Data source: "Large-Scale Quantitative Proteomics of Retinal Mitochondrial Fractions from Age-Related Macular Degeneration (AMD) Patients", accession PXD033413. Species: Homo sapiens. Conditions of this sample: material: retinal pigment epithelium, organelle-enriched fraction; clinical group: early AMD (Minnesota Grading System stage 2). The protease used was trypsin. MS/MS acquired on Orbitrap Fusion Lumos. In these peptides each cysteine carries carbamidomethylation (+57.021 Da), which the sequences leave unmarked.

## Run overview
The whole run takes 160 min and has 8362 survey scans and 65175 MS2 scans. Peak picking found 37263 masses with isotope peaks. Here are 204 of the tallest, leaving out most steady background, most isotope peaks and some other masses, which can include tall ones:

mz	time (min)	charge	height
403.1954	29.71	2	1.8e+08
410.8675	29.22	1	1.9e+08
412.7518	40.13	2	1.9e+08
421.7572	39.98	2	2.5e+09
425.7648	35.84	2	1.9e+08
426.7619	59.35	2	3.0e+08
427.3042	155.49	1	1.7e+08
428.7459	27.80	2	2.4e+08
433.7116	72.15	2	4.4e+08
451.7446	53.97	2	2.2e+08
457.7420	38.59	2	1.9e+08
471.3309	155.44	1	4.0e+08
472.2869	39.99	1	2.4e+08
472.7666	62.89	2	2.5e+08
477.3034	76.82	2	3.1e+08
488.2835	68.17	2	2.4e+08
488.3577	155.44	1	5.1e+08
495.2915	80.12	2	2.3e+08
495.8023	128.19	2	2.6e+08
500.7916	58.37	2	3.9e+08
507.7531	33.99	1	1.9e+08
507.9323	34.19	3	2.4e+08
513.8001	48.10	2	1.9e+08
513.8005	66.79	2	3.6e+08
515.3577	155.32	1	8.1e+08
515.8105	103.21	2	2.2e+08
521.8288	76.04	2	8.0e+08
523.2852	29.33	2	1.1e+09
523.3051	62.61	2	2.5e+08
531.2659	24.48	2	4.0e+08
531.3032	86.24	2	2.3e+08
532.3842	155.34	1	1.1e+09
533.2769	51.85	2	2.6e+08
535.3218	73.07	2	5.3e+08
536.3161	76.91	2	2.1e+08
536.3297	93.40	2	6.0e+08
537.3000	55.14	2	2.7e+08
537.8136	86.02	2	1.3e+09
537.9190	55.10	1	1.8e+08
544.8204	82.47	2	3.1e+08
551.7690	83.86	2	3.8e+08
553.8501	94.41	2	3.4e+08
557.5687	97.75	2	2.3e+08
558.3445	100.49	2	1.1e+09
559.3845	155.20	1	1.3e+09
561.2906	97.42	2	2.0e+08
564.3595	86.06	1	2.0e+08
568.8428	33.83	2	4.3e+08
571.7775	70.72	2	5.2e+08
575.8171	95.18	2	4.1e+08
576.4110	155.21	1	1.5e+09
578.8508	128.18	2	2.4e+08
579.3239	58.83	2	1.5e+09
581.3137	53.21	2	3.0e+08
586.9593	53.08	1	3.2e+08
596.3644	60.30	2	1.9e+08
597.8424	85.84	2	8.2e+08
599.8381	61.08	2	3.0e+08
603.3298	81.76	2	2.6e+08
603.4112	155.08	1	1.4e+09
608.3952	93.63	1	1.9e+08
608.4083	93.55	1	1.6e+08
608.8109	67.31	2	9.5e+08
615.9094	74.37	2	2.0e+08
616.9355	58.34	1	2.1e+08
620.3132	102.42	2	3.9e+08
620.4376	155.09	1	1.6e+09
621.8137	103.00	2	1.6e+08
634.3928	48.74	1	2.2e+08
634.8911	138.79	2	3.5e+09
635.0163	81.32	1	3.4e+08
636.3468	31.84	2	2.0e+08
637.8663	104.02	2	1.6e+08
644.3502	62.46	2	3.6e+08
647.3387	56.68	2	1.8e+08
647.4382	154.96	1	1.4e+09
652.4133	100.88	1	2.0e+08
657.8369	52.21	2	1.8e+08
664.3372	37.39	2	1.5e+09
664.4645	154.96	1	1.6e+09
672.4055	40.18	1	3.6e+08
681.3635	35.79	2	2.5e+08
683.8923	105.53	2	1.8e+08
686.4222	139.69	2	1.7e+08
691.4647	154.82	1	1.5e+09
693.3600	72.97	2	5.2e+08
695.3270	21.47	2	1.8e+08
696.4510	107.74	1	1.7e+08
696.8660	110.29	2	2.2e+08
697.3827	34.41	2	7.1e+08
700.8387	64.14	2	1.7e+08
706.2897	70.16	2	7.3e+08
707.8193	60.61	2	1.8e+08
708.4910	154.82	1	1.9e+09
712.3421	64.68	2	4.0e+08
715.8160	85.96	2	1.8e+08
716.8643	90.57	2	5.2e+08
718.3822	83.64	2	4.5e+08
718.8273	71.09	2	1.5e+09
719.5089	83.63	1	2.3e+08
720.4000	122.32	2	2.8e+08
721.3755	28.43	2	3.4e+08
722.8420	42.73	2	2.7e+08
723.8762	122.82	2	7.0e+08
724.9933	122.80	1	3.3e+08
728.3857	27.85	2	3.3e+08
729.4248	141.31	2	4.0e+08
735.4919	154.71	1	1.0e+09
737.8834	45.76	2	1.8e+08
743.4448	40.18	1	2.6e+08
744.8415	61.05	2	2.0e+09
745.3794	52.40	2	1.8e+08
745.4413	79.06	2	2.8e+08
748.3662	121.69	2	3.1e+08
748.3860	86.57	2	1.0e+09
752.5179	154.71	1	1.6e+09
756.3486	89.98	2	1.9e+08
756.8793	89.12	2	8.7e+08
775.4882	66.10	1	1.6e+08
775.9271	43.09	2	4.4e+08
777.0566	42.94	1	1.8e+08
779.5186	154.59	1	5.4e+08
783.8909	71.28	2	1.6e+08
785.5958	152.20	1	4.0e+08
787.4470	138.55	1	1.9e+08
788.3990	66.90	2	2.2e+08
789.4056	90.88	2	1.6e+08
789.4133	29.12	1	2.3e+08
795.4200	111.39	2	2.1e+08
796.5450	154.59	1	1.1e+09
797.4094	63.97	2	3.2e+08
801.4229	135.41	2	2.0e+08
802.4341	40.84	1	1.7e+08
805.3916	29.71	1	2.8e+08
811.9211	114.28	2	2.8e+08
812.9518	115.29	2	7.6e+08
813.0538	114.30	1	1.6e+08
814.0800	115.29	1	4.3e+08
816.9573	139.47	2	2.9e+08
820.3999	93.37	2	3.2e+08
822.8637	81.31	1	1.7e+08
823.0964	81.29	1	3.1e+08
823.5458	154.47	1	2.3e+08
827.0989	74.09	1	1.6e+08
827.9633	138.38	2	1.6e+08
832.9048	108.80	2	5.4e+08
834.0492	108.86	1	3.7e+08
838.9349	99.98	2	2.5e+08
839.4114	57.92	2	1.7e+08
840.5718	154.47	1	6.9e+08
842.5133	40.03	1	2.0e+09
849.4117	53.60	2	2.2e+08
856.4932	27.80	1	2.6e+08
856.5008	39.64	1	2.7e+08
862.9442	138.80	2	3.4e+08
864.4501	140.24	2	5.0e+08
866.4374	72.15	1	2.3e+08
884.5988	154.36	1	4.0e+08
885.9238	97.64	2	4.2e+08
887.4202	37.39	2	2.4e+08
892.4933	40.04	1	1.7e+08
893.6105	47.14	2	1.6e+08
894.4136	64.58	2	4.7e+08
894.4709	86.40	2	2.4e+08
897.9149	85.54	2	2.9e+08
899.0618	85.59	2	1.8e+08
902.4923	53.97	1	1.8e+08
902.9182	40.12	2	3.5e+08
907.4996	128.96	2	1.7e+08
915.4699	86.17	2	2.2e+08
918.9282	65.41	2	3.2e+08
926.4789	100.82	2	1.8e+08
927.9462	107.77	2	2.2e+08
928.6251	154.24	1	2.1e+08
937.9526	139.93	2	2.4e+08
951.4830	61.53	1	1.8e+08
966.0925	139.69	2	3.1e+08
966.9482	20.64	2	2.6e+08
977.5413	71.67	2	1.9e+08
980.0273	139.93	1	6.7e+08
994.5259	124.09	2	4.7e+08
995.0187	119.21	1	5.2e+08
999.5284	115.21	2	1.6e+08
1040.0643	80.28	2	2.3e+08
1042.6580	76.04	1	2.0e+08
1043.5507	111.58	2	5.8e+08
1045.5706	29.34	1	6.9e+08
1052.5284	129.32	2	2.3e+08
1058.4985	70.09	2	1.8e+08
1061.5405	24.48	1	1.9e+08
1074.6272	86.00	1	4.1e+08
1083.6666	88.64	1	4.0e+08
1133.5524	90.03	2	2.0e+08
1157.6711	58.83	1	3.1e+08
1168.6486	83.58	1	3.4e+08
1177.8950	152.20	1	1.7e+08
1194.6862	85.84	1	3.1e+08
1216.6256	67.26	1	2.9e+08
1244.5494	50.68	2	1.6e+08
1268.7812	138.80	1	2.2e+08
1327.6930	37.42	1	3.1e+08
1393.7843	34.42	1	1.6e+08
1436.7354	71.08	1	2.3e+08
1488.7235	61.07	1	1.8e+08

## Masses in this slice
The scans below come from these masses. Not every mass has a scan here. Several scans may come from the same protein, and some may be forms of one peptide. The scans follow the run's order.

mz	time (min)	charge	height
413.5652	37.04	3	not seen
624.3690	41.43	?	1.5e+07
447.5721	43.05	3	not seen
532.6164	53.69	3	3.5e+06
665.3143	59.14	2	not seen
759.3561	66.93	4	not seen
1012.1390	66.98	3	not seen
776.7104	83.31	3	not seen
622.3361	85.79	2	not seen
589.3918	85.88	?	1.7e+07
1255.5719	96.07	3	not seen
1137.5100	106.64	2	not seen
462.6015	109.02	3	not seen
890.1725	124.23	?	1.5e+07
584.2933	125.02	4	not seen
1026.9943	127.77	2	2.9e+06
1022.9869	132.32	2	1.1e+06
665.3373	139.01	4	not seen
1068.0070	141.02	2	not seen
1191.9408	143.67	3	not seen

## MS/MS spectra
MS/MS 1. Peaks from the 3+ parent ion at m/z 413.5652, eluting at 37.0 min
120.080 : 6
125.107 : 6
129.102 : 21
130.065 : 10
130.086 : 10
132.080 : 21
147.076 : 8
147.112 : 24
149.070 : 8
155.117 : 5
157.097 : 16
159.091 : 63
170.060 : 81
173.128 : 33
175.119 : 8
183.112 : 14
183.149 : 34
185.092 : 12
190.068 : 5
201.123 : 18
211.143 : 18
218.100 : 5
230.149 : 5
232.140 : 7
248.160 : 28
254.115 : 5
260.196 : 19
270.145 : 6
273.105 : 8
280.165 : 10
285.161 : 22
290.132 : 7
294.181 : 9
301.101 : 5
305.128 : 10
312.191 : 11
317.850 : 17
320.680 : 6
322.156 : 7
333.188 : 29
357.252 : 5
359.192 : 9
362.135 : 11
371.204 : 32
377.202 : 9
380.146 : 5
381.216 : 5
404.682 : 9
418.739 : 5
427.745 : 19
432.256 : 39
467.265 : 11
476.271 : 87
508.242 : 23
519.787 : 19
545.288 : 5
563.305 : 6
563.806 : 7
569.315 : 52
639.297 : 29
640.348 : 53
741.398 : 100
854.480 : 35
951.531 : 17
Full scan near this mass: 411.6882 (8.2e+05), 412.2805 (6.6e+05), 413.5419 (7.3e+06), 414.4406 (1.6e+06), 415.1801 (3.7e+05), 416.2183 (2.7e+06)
Peak annotations: y1 +R (175.119); y2 +G (232.140); y3 +T (333.188); y4 +V (432.256); y5 +H (569.315); y5++ (285.161); y6 +A (640.348); y6++ (320.680); y7 +T (741.398); y7++ (371.204); y8 +L (854.480); y8++ (427.745); y9 +P (951.531); y9++ (476.271); y9+++ (317.850); y10++ +S (519.787); y11++ +S (563.305); b2 +LS (201.123); y8-H2O++ (418.739); y9-H2O++ (467.265); b2-H2O (183.112); b3-H2O (270.145); a2 (173.128); internal-SP-CO (157.097); internal-PL-CO (183.149); internal-SP (185.092); internal-PL (211.143); internal-PLT-H2O (294.181); internal-PLT (312.191); y11++ M+1 (563.806)
Best match: LSSPLTAHVTGR, probability 99%

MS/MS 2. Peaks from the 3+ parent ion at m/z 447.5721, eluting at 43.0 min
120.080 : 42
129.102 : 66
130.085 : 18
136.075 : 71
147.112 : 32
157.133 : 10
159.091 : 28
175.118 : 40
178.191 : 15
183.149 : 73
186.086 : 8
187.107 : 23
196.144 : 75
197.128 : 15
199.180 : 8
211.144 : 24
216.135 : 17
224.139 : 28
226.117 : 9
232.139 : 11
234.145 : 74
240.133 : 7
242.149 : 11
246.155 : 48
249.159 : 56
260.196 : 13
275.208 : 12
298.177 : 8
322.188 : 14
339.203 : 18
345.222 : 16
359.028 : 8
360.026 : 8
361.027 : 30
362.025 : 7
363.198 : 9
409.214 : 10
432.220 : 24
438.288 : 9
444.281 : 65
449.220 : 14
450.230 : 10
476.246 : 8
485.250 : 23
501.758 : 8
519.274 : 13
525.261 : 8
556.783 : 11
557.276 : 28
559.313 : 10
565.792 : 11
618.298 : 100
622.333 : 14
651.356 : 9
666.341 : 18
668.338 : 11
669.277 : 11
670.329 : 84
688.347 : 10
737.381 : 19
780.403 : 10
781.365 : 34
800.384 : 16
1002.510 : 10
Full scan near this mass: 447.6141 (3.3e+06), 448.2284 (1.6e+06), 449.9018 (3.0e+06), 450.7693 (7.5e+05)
Peak annotations: y1 +K (147.112); y2 +S (234.145); y4 +PI (444.281); y5 +D (559.313); y6 +E (688.347); y9 +ADK (1002.510); y9++ (501.758); y10++ +Q (565.792); y11++ +L (622.333); b2 +PL (211.144); b3 +Q (339.203); b5 +AD (525.261); b8++ +KED (449.220); y1-H2O (129.102); y1-NH3 (130.085); y2-H2O (216.135); y6-H2O (670.329); y10-H2O++ (556.783); y10-NH3++ (557.276); a2 (183.149); internal-PIS (298.177)
Best match: PLQADKEDPISK, probability 99%

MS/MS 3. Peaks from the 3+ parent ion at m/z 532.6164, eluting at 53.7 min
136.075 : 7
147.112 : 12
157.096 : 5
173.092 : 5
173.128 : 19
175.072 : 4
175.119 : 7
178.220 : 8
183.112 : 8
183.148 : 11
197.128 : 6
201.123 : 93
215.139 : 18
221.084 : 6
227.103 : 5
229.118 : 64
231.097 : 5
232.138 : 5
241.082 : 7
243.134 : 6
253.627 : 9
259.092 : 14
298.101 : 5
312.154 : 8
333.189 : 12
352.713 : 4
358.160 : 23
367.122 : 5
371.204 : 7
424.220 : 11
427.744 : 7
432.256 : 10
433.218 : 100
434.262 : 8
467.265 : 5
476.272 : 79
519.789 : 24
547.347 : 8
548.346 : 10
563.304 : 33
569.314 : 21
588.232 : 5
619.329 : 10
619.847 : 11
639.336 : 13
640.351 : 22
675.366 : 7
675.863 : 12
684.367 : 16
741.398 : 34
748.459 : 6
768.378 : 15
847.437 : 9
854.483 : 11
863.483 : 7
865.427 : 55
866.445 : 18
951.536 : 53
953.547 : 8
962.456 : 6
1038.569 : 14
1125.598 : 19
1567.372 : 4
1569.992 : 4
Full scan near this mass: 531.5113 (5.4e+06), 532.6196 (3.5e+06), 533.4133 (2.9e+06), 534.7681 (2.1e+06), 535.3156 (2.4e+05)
Compared with scan 1, this peptide measures about 357.15 Da heavier. Shared peaks include scan 1's y7, y7++, y8, y8++, y9, y9++, y10++ and y11++.
Peak annotations: y1 +R (175.119); y2 +G (232.138); y3 +T (333.189); y4 +V (432.256); y5 +H (569.314); y6 +A (640.351); y7 +T (741.398); y7++ (371.204); y8 +L (854.483); y8++ (427.744); y9 +P (951.536); y9++ (476.272); y10 +S (1038.569); y10++ (519.789); y11 +S (1125.598); y11++ (563.304); y12++ +L (619.847); y13++ +E (684.367); b2 +VE (229.118); b3 +E (358.160); y9-H2O++ (467.265); y13-H2O++ (675.366); a2 (201.123); internal-TA (173.092); internal-SS (175.072); internal-LT-H2O (197.128); internal-LT (215.139); internal-EE-CO (231.097); internal-EE-H2O (241.082); internal-EL (243.134); internal-EE (259.092); y13-H2O++ M+1 (675.863)
Best match: VEELSSPLTAHVTGR, probability 99%

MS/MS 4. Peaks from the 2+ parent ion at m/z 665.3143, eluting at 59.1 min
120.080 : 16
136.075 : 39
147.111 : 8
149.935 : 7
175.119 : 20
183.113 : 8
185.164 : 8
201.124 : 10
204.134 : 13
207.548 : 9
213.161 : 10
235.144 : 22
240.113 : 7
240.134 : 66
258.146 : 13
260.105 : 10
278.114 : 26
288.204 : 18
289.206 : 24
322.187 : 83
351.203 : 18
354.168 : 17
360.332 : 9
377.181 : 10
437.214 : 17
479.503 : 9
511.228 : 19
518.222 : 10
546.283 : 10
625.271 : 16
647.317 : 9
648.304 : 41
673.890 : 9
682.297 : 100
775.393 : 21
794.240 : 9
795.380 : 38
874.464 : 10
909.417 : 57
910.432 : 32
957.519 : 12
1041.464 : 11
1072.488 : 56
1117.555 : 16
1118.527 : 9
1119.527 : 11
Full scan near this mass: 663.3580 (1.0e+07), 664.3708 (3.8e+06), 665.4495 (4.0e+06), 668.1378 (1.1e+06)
Peak annotations: y1 +K (147.111); y2 +G (204.134); y3 +F (351.203); y4 +C (511.228); y5 +N (625.271); y6 +G (682.297); y7 +I (795.380); y8 +N (909.417); y9 +Y (1072.488); b3 +GTV (258.146); b3-H2O (240.134); b5-NH3 (518.222); internal-TV-H2O (183.113); internal-TV (201.124); internal-YN (278.114); internal-VYN (377.181); imm(F) (120.080); imm(Y) (136.075)
Best match: GTVYNIGNCFGK, probability 99%

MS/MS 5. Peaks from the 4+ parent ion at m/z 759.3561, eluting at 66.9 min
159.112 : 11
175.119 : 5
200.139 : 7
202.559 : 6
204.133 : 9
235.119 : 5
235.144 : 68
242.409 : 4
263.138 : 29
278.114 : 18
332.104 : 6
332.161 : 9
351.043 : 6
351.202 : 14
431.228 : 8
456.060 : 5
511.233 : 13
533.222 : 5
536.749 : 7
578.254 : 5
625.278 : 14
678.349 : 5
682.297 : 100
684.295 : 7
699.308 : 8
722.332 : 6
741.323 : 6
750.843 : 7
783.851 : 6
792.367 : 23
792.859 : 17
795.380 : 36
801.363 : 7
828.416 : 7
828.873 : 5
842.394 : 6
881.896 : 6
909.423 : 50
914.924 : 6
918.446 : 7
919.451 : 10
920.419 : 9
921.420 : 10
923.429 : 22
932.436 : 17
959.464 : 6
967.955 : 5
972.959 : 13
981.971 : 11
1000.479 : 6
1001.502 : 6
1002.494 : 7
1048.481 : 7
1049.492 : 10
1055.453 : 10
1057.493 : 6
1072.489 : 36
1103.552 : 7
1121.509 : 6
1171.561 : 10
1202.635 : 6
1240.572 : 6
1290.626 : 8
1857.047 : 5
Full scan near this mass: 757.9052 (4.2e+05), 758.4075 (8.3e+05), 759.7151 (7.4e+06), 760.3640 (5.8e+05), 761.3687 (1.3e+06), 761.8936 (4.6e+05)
Relative to scan 4, the neutral mass is about 1704.78 Da heavier. Recurring here: scan 4's y2, y3, y4, y5, y6, y7, y8 and y9.
Peak annotations: y2 +GK (204.133); y3 +F (351.202); y4 +C (511.233); y5 +N (625.278); y6 +G (682.297); y7 +I (795.380); y8 +N (909.423); y9 +Y (1072.489); y9++ (536.749); y10 +V (1171.561); b2 +YV (263.138); b10 (1000.479); b17++ (881.896); b18++ +T (932.436); b19++ +V (981.971); y9-NH3 (1055.453); b3-H2O (332.161); b4-H2O (431.228); b18-H2O++ (923.429); b19-H2O++ (972.959); a2 (235.144); internal-HP (235.119); internal-YN (278.114); internal-GNC (332.104)
Best match: YVSVNGATAHPHIENDGTVYNIGNCFGK, probability 90%

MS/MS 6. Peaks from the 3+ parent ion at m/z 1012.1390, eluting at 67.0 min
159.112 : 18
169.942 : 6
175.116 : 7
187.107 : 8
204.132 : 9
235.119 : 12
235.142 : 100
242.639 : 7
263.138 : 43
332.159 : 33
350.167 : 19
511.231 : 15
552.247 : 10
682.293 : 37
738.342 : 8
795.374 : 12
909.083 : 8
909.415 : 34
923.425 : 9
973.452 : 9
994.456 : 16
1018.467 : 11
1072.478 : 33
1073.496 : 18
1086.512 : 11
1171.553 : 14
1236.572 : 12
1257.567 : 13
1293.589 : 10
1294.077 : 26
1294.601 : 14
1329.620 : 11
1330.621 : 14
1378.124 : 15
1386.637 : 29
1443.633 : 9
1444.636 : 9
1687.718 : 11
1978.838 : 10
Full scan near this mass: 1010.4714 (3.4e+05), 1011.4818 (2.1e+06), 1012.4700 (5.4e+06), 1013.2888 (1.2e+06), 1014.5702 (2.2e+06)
Same neutral mass as scan 5, at another charge and at about the same time. Recurring here: scan 5's b2, y2, y4, y6, y7, y8, y9 and y10.
Peak annotations: y2 +GK (204.132); y4 +CF (511.231); y6 +GN (682.293); y7 +I (795.374); y8 +N (909.415); y9 +Y (1072.478); y10 +V (1171.553); y12 +GT (1329.620); y13 +D (1444.636); y15 +EN (1687.718); y19++ (1086.512); y23++ (1236.572); y24++ +N (1293.589); y26++ +SV (1386.637); b2 +YV (263.138); b3 +S (350.167); y2-NH3 (187.107); y26-NH3++ (1378.124); b3-H2O (332.159); b13-NH3 (1330.621); b18-H2O++ (923.425); b19-NH3++ (973.452); a2 (235.142); internal-HP (235.119)
Best match: YVSVNGATAHPHIENDGTVYNIGNCFGK, probability 99%

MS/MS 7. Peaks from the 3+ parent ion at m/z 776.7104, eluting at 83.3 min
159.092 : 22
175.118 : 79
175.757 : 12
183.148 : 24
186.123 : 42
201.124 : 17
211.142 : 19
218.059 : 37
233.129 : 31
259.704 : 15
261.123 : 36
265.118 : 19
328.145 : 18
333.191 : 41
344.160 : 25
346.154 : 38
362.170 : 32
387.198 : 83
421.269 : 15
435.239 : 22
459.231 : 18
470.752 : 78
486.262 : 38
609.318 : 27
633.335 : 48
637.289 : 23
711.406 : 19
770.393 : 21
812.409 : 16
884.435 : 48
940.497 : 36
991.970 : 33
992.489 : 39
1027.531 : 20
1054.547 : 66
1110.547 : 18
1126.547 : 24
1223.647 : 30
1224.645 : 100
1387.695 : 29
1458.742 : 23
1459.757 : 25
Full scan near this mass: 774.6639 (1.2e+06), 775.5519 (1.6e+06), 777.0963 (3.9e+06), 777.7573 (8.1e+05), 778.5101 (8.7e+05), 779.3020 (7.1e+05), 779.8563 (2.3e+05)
Peak annotations: y1 +R (175.118); y3 +PD (387.198); y4 +V (486.262); y5 +F (633.335); y6 +H (770.393); y7 +N (884.435); y9 +GL (1054.547); y11 +GL (1224.645); y12 +Y (1387.695); y13 +A (1458.742); b2 +CG (218.059); b3 +K (346.154); b3-H2O (328.145); internal-GK (186.123); internal-PY-CO (233.129); internal-PY (261.123); internal-YT (265.118); internal-PYT-H2O (344.160); internal-PYT (362.170); y13 M+1 (1459.757)
Best match: CGKPYTYAYGLGLNHFVPDR, probability 99%

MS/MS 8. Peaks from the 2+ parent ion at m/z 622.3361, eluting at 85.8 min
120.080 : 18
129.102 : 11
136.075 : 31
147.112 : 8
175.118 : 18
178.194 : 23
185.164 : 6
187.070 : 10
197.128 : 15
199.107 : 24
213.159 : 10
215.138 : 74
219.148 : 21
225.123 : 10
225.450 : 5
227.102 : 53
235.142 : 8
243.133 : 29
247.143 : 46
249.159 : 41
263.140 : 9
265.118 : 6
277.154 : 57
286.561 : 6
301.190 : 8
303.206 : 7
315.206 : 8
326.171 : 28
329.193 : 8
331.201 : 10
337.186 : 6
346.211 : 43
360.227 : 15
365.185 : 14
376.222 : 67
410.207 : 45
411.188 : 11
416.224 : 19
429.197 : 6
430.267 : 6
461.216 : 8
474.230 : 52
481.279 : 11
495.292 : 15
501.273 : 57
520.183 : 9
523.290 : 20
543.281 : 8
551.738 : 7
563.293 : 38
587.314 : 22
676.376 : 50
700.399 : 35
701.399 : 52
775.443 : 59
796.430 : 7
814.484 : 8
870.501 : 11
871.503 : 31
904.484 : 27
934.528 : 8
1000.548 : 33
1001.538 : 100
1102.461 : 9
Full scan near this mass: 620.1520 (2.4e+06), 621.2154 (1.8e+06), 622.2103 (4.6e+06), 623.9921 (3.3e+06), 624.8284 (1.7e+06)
Peak annotations: y1 +R (175.118); y3 +GP (329.193); y4 +S (416.224); y5 +F (563.293); y6 +L (676.376); y7 +V (775.443); y8 +E (904.484); y9 +P (1001.538); y9++ (501.273); b2 +LE (243.133); b2-H2O (225.123); a2 (215.138); internal-PEV (326.171); internal-VLF (360.227); imm(F) (120.080)
Best match: LEPEVLFSGPR, probability 99%

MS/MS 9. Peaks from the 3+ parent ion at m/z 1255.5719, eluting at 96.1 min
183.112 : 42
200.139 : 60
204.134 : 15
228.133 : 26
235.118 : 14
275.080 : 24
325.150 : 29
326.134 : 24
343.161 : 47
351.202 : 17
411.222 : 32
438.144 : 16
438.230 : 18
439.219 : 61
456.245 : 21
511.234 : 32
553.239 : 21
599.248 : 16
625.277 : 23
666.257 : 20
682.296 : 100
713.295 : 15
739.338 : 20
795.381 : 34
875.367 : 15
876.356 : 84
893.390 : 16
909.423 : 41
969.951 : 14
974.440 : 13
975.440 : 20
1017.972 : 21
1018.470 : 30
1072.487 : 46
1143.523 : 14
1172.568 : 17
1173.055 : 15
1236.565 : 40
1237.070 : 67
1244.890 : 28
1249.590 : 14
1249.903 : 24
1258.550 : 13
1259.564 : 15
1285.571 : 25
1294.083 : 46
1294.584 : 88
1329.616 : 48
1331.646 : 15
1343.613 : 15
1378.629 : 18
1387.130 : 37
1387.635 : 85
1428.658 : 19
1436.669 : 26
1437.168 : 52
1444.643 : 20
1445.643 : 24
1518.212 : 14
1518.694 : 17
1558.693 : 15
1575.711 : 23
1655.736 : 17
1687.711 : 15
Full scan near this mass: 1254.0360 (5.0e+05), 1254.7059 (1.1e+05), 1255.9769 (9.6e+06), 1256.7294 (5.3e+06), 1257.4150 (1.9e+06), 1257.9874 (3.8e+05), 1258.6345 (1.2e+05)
Compared with scan 5, this peptide measures about 730.30 Da heavier. Recurring here: scan 5's y2, y3, y4, y5, y6, y7, y8 and y9.
Peak annotations: y2 +GK (204.134); y3 +F (351.202); y4 +C (511.234); y5 +N (625.277); y6 +G (682.296); y7 +I (795.381); y8 +N (909.423); y9 +Y (1072.487); y12 +GTV (1329.616); y13 +D (1444.643); y14 +N (1558.693); y15 +E (1687.711); y18++ +PHI (1017.972); y23++ (1236.565); y24++ +N[Deamidated] (1294.083); y25++ +V (1343.613); y26++ +S (1387.130); y27++ +V (1436.669); y28++ +Y (1518.212); b2 +QV (228.133); b3 +D (343.161); b4 +L (456.245); b7 +CNY (893.390); b26++ (1428.658); y24-NH3++ (1285.571); y26-NH3++ (1378.629); b3-H2O (325.150); b3-NH3 (326.134); b4-H2O (438.230); b4-NH3 (439.219); b5-NH3 (599.248); b6-NH3 (713.295); b7-H2O (875.367); b7-NH3 (876.356); b8-H2O (974.440); b15-H2O (1575.711); a2 (200.139); precursor-NH3+++ (1249.903); internal-HP (235.118); internal-CN (275.080); internal-CNY (438.144); y18++ M+1 (1018.470); y23++ M+1 (1237.070); y24++ M+1 (1294.584); y26++ M+1 (1387.635); y27++ M+1 (1437.168); y13 M+1 (1445.643)
Best match: QVDLCNYVSVN[Deamidated]GATAHPHIENDGTVYNIGNCFGK, probability 98%

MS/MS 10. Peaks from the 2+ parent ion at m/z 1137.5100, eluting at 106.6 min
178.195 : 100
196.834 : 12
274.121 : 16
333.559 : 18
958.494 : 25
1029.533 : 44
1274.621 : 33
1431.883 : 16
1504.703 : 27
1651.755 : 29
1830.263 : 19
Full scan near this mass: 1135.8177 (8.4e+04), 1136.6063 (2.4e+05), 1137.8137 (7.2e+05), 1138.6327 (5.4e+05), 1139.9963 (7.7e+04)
Peak annotations: y8 (958.494); y9 +A (1029.533); y11 +NM (1274.621); y13 +TE (1504.703); b2 +LC (274.121)
Best match: LCYDAFTENMAGENQLLER, probability 90%

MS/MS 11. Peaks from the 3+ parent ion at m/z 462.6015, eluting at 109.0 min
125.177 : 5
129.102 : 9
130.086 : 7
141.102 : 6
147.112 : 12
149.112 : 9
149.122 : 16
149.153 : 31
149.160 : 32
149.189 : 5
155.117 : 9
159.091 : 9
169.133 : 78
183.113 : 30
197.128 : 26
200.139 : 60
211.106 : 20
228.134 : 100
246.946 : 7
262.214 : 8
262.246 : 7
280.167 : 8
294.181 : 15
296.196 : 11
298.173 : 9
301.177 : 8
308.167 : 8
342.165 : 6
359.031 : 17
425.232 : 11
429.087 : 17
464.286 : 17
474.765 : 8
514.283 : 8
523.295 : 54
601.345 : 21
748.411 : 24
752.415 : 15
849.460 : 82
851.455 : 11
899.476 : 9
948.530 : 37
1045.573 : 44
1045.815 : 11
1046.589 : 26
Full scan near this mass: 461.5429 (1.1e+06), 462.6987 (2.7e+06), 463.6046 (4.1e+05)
Peak annotations: y1 +K (147.112); y2 +F (294.181); y4 +GL (464.286); y5 +H (601.345); y5++ (301.177); y6 +F (748.411); y7 +T (849.460); y7++ (425.232); y8 +V (948.530); y8++ (474.765); y9 +P (1045.573); y9++ (523.295); b2 +IN (228.134); y1-H2O (129.102); y1-NH3 (130.086); y9-H2O++ (514.283); b2-NH3 (211.106); a2 (200.139); internal-PV-CO (169.133); internal-PV (197.128); internal-PVT-H2O (280.167); internal-PVT (298.173)
Best match: INIPVTFHGLFK, probability 99%

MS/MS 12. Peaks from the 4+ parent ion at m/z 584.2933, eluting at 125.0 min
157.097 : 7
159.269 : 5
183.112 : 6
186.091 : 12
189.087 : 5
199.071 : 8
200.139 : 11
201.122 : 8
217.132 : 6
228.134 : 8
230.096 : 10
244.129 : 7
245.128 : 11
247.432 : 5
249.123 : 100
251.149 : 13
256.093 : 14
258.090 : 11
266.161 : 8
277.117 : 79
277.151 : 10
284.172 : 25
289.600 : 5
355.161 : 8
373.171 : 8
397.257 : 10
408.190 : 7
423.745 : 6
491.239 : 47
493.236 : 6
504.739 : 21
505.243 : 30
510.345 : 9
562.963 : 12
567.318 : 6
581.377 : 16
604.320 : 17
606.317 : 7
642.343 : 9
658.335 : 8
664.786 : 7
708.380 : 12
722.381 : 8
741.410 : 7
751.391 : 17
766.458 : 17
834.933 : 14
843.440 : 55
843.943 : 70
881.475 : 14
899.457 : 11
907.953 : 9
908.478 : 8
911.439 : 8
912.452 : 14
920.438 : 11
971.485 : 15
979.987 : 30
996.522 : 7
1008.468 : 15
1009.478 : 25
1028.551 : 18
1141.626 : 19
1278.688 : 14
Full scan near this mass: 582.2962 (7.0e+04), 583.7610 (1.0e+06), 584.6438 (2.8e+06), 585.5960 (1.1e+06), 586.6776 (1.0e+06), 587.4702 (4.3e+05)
Peak annotations: y2 +HK (284.172); y3 +L (397.257); y4 +L (510.345); y5 +A (581.377); y7 +GQ (766.458); y8 +D (881.475); y9 +F (1028.551); y10 +L (1141.626); y11 +H (1278.688); y14++ +PFY (843.440); y15++ +E (907.953); y17++ +GS (979.987); b2 +FE (277.117); y2-H2O (266.161); y14-NH3++ (834.933); y15-NH3++ (899.457); y17-NH3++ (971.485); a2 (249.123); internal-VG (157.097); internal-PF-CO (217.132); internal-VGS (244.129); internal-PF (245.128); internal-HL (251.149); internal-EVGS (373.171); internal-PFY (408.190); internal-PFYHL (658.335); y14++ M+1 (843.943)
Best match: FEVGSEPFYHLFDGQALLHK, probability 99%

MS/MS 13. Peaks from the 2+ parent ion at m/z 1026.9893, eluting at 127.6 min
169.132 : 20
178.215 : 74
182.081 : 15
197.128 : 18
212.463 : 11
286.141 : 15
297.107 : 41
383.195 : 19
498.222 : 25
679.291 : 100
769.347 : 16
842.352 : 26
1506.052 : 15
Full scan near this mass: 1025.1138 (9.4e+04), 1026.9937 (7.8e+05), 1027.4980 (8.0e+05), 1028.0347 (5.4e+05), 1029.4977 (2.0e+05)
Peak annotations: y1 +Y (182.081); y2 +D (297.107); y6 (679.291); y7 +Y (842.352); b3 +GVE (286.141); internal-PV-CO (169.132); internal-PV (197.128); internal-PVGE (383.195); internal-PVGED (498.222)
Best match: GVEVTDNALVNVYPVGEDY, probability 90%

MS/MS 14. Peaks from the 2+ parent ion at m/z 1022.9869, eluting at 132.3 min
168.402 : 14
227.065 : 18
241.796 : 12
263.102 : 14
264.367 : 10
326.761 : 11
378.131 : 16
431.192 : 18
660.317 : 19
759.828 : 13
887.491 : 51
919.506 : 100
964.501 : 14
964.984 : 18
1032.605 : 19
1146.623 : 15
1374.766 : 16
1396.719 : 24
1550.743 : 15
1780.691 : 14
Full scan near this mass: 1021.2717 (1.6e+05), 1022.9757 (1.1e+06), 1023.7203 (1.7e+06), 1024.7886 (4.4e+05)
Peak annotations: y8 (919.506); y9 +L (1032.605); y10 +N (1146.623); y12 +SY (1396.719); internal-PFGMNI (660.317)
Best match: SLDGM[Oxidation]ESYNLPFGMNIIK, probability 60%

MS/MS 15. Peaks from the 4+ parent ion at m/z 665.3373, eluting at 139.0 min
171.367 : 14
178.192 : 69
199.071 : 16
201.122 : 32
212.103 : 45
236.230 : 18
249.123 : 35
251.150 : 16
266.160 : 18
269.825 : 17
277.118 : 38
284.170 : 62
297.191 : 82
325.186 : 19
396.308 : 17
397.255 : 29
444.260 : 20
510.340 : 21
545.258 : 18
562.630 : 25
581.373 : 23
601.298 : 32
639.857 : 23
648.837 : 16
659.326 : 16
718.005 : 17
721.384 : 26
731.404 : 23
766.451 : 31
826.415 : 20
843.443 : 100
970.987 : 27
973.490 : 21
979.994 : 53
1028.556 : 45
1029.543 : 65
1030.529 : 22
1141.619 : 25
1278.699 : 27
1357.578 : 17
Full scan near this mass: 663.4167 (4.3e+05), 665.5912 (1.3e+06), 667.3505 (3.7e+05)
Compared with scan 12, this peptide measures about 324.18 Da heavier. Recurring here: scan 12's y4, y5, y7, y9, y10, y11, y14++ and y17++. Moved by the same mass: that scan's b2 to 601.298 (b6 here).
Peak annotations: y2 +HK (284.170); y3 +L (397.255); y4 +L (510.340); y5 +A (581.373); y7 +GQ (766.451); y9 +FD (1028.556); y10 +L (1141.619); y11 +H (1278.699); y11++ (639.857); y12++ +Y (721.384); y14++ +PF (843.443); y14+++ (562.630); y17++ +GSE (979.994); y18++ +V (1029.543); b3 +GPG (212.103); b4 +L (325.186); b6 +FE (601.298); y2-H2O (266.160); y17-H2O++ (970.987); b9-H2O (826.415); a4 (297.191); internal-FE-CO (249.123); internal-HL (251.150); internal-FE (277.118)
Best match: GPGLFEVGSEPFYHLFDGQALLHK, probability 99%

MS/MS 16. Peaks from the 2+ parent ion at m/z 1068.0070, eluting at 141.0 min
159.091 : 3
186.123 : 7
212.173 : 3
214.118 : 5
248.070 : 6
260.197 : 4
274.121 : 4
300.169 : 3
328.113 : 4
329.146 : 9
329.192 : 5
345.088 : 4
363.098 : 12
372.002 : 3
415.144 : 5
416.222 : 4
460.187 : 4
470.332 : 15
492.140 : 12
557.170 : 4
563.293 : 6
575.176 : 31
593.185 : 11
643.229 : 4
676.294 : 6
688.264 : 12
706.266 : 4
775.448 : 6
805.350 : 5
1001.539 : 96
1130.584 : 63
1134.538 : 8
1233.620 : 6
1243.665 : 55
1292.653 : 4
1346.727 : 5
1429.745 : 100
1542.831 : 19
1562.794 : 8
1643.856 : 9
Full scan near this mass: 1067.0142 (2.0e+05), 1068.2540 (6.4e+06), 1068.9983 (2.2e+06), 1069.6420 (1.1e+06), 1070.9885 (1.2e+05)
Against scan 8, this peptide measures about 891.34 Da heavier. The peaks in common include scan 8's y3, y4, y5, y7 and y9.
Peak annotations: y3 +GPR (329.192); y4 +S (416.222); y5 +F (563.293); y7 +VL (775.448); y9 +PE (1001.539); y10 +E (1130.584); y11 +L (1243.665); y12 +W (1429.745); y13 +I (1542.831); y14 +T (1643.856); b2 +CS (248.070); b3 +D (363.098); b4 +E (492.140); b5 +T (593.185); b6 +I (706.266); b3-H2O (345.088); b5-H2O (575.176); b6-H2O (688.264); internal-IW (300.169); imm(W) (159.091)
Best match: CSDETIWLEPEVLFSGPR, probability 99%

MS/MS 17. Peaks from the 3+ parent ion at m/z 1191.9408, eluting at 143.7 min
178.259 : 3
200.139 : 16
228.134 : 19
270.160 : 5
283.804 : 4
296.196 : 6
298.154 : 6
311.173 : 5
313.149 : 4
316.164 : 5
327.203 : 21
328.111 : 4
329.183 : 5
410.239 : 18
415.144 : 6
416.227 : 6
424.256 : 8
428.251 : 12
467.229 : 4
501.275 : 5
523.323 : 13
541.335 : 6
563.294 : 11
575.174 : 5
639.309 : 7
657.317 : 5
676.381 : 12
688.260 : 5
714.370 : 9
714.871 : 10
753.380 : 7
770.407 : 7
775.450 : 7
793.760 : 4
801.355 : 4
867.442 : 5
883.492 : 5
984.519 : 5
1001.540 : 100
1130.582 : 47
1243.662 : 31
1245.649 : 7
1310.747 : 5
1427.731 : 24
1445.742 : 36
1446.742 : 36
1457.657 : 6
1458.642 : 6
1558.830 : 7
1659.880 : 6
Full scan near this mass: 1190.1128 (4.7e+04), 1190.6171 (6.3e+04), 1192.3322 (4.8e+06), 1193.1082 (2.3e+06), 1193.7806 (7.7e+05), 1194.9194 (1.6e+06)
Peak annotations: y4 (416.227); y5 +F (563.294); y6 +L (676.381); y7 +V (775.450); y9 +PE (1001.540); y9++ (501.275); y10 +E (1130.582); y11 +L (1243.662); y12 +W[Oxidation] (1445.742); y13 +I (1558.830); y14 +T (1659.880); b2 +NL (228.134); b3 +V (327.203); b4 +T (428.251); b5 +L (541.335); b13 (1310.747); y9-NH3 (984.519); y12-H2O (1427.731); y12-H2O++ (714.370); y12-NH3++ (714.871); b4-H2O (410.239); b5-H2O (523.323); a2 (200.139); internal-PNT (313.149); internal-IW[Oxidation] (316.164); y12 M+1 (1446.742)
Best match: NLVTLPNTTATAILCSDETIW[Oxidation]LEPEVLFSGPR, probability 40%

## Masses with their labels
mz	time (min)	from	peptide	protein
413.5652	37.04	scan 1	LSSPLTAHVTGR	RPE65
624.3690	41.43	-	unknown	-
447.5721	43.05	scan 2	PLQADKEDPISK	RPE65
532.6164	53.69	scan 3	VEELSSPLTAHVTGR	RPE65
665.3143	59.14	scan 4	GTVYNIGNCFGK	RPE65
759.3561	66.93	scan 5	YVSVNGATAHPHIENDGTVYNIGNCFGK	RPE65
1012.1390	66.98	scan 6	YVSVNGATAHPHIENDGTVYNIGNCFGK	RPE65
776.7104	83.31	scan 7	CGKPYTYAYGLGLNHFVPDR	RPE65
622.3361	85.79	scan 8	LEPEVLFSGPR	RPE65
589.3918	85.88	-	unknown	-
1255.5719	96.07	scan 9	QVDLCNYVSVN[Deamidated]GATAHPHIENDGTVYNIGNCFGK	RPE65
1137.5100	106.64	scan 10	LCYDAFTENMAGENQLLER	PRKDC
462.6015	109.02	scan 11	INIPVTFHGLFK	RPE65
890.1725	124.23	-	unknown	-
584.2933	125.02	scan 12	FEVGSEPFYHLFDGQALLHK	RPE65
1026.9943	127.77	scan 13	GVEVTDNALVNVYPVGEDY	RPE65
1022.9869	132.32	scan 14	SLDGM[Oxidation]ESYNLPFGMNIIK (uncertain)	SLC23A2, if the peptide is right
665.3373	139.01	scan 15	GPGLFEVGSEPFYHLFDGQALLHK	RPE65
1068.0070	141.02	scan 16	CSDETIWLEPEVLFSGPR	RPE65
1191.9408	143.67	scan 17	NLVTLPNTTATAILCSDETIW[Oxidation]LEPEVLFSGPR (only a guess)	RPE65, if the peptide is right

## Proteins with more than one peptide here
- Scans 1, 2, 3, 4, 5, 6, 7, 8, 9, 11, 12, 13, 15 and 16: 13 peptides of Retinoid isomerohydrolase (RPE65, Q16518). These scans cover residues 19-33, 46-69, 125-143, 165-198, 211-222, 396-413, 427-446 and 520-531 of its 533 residues. Scan 17 may belong here too.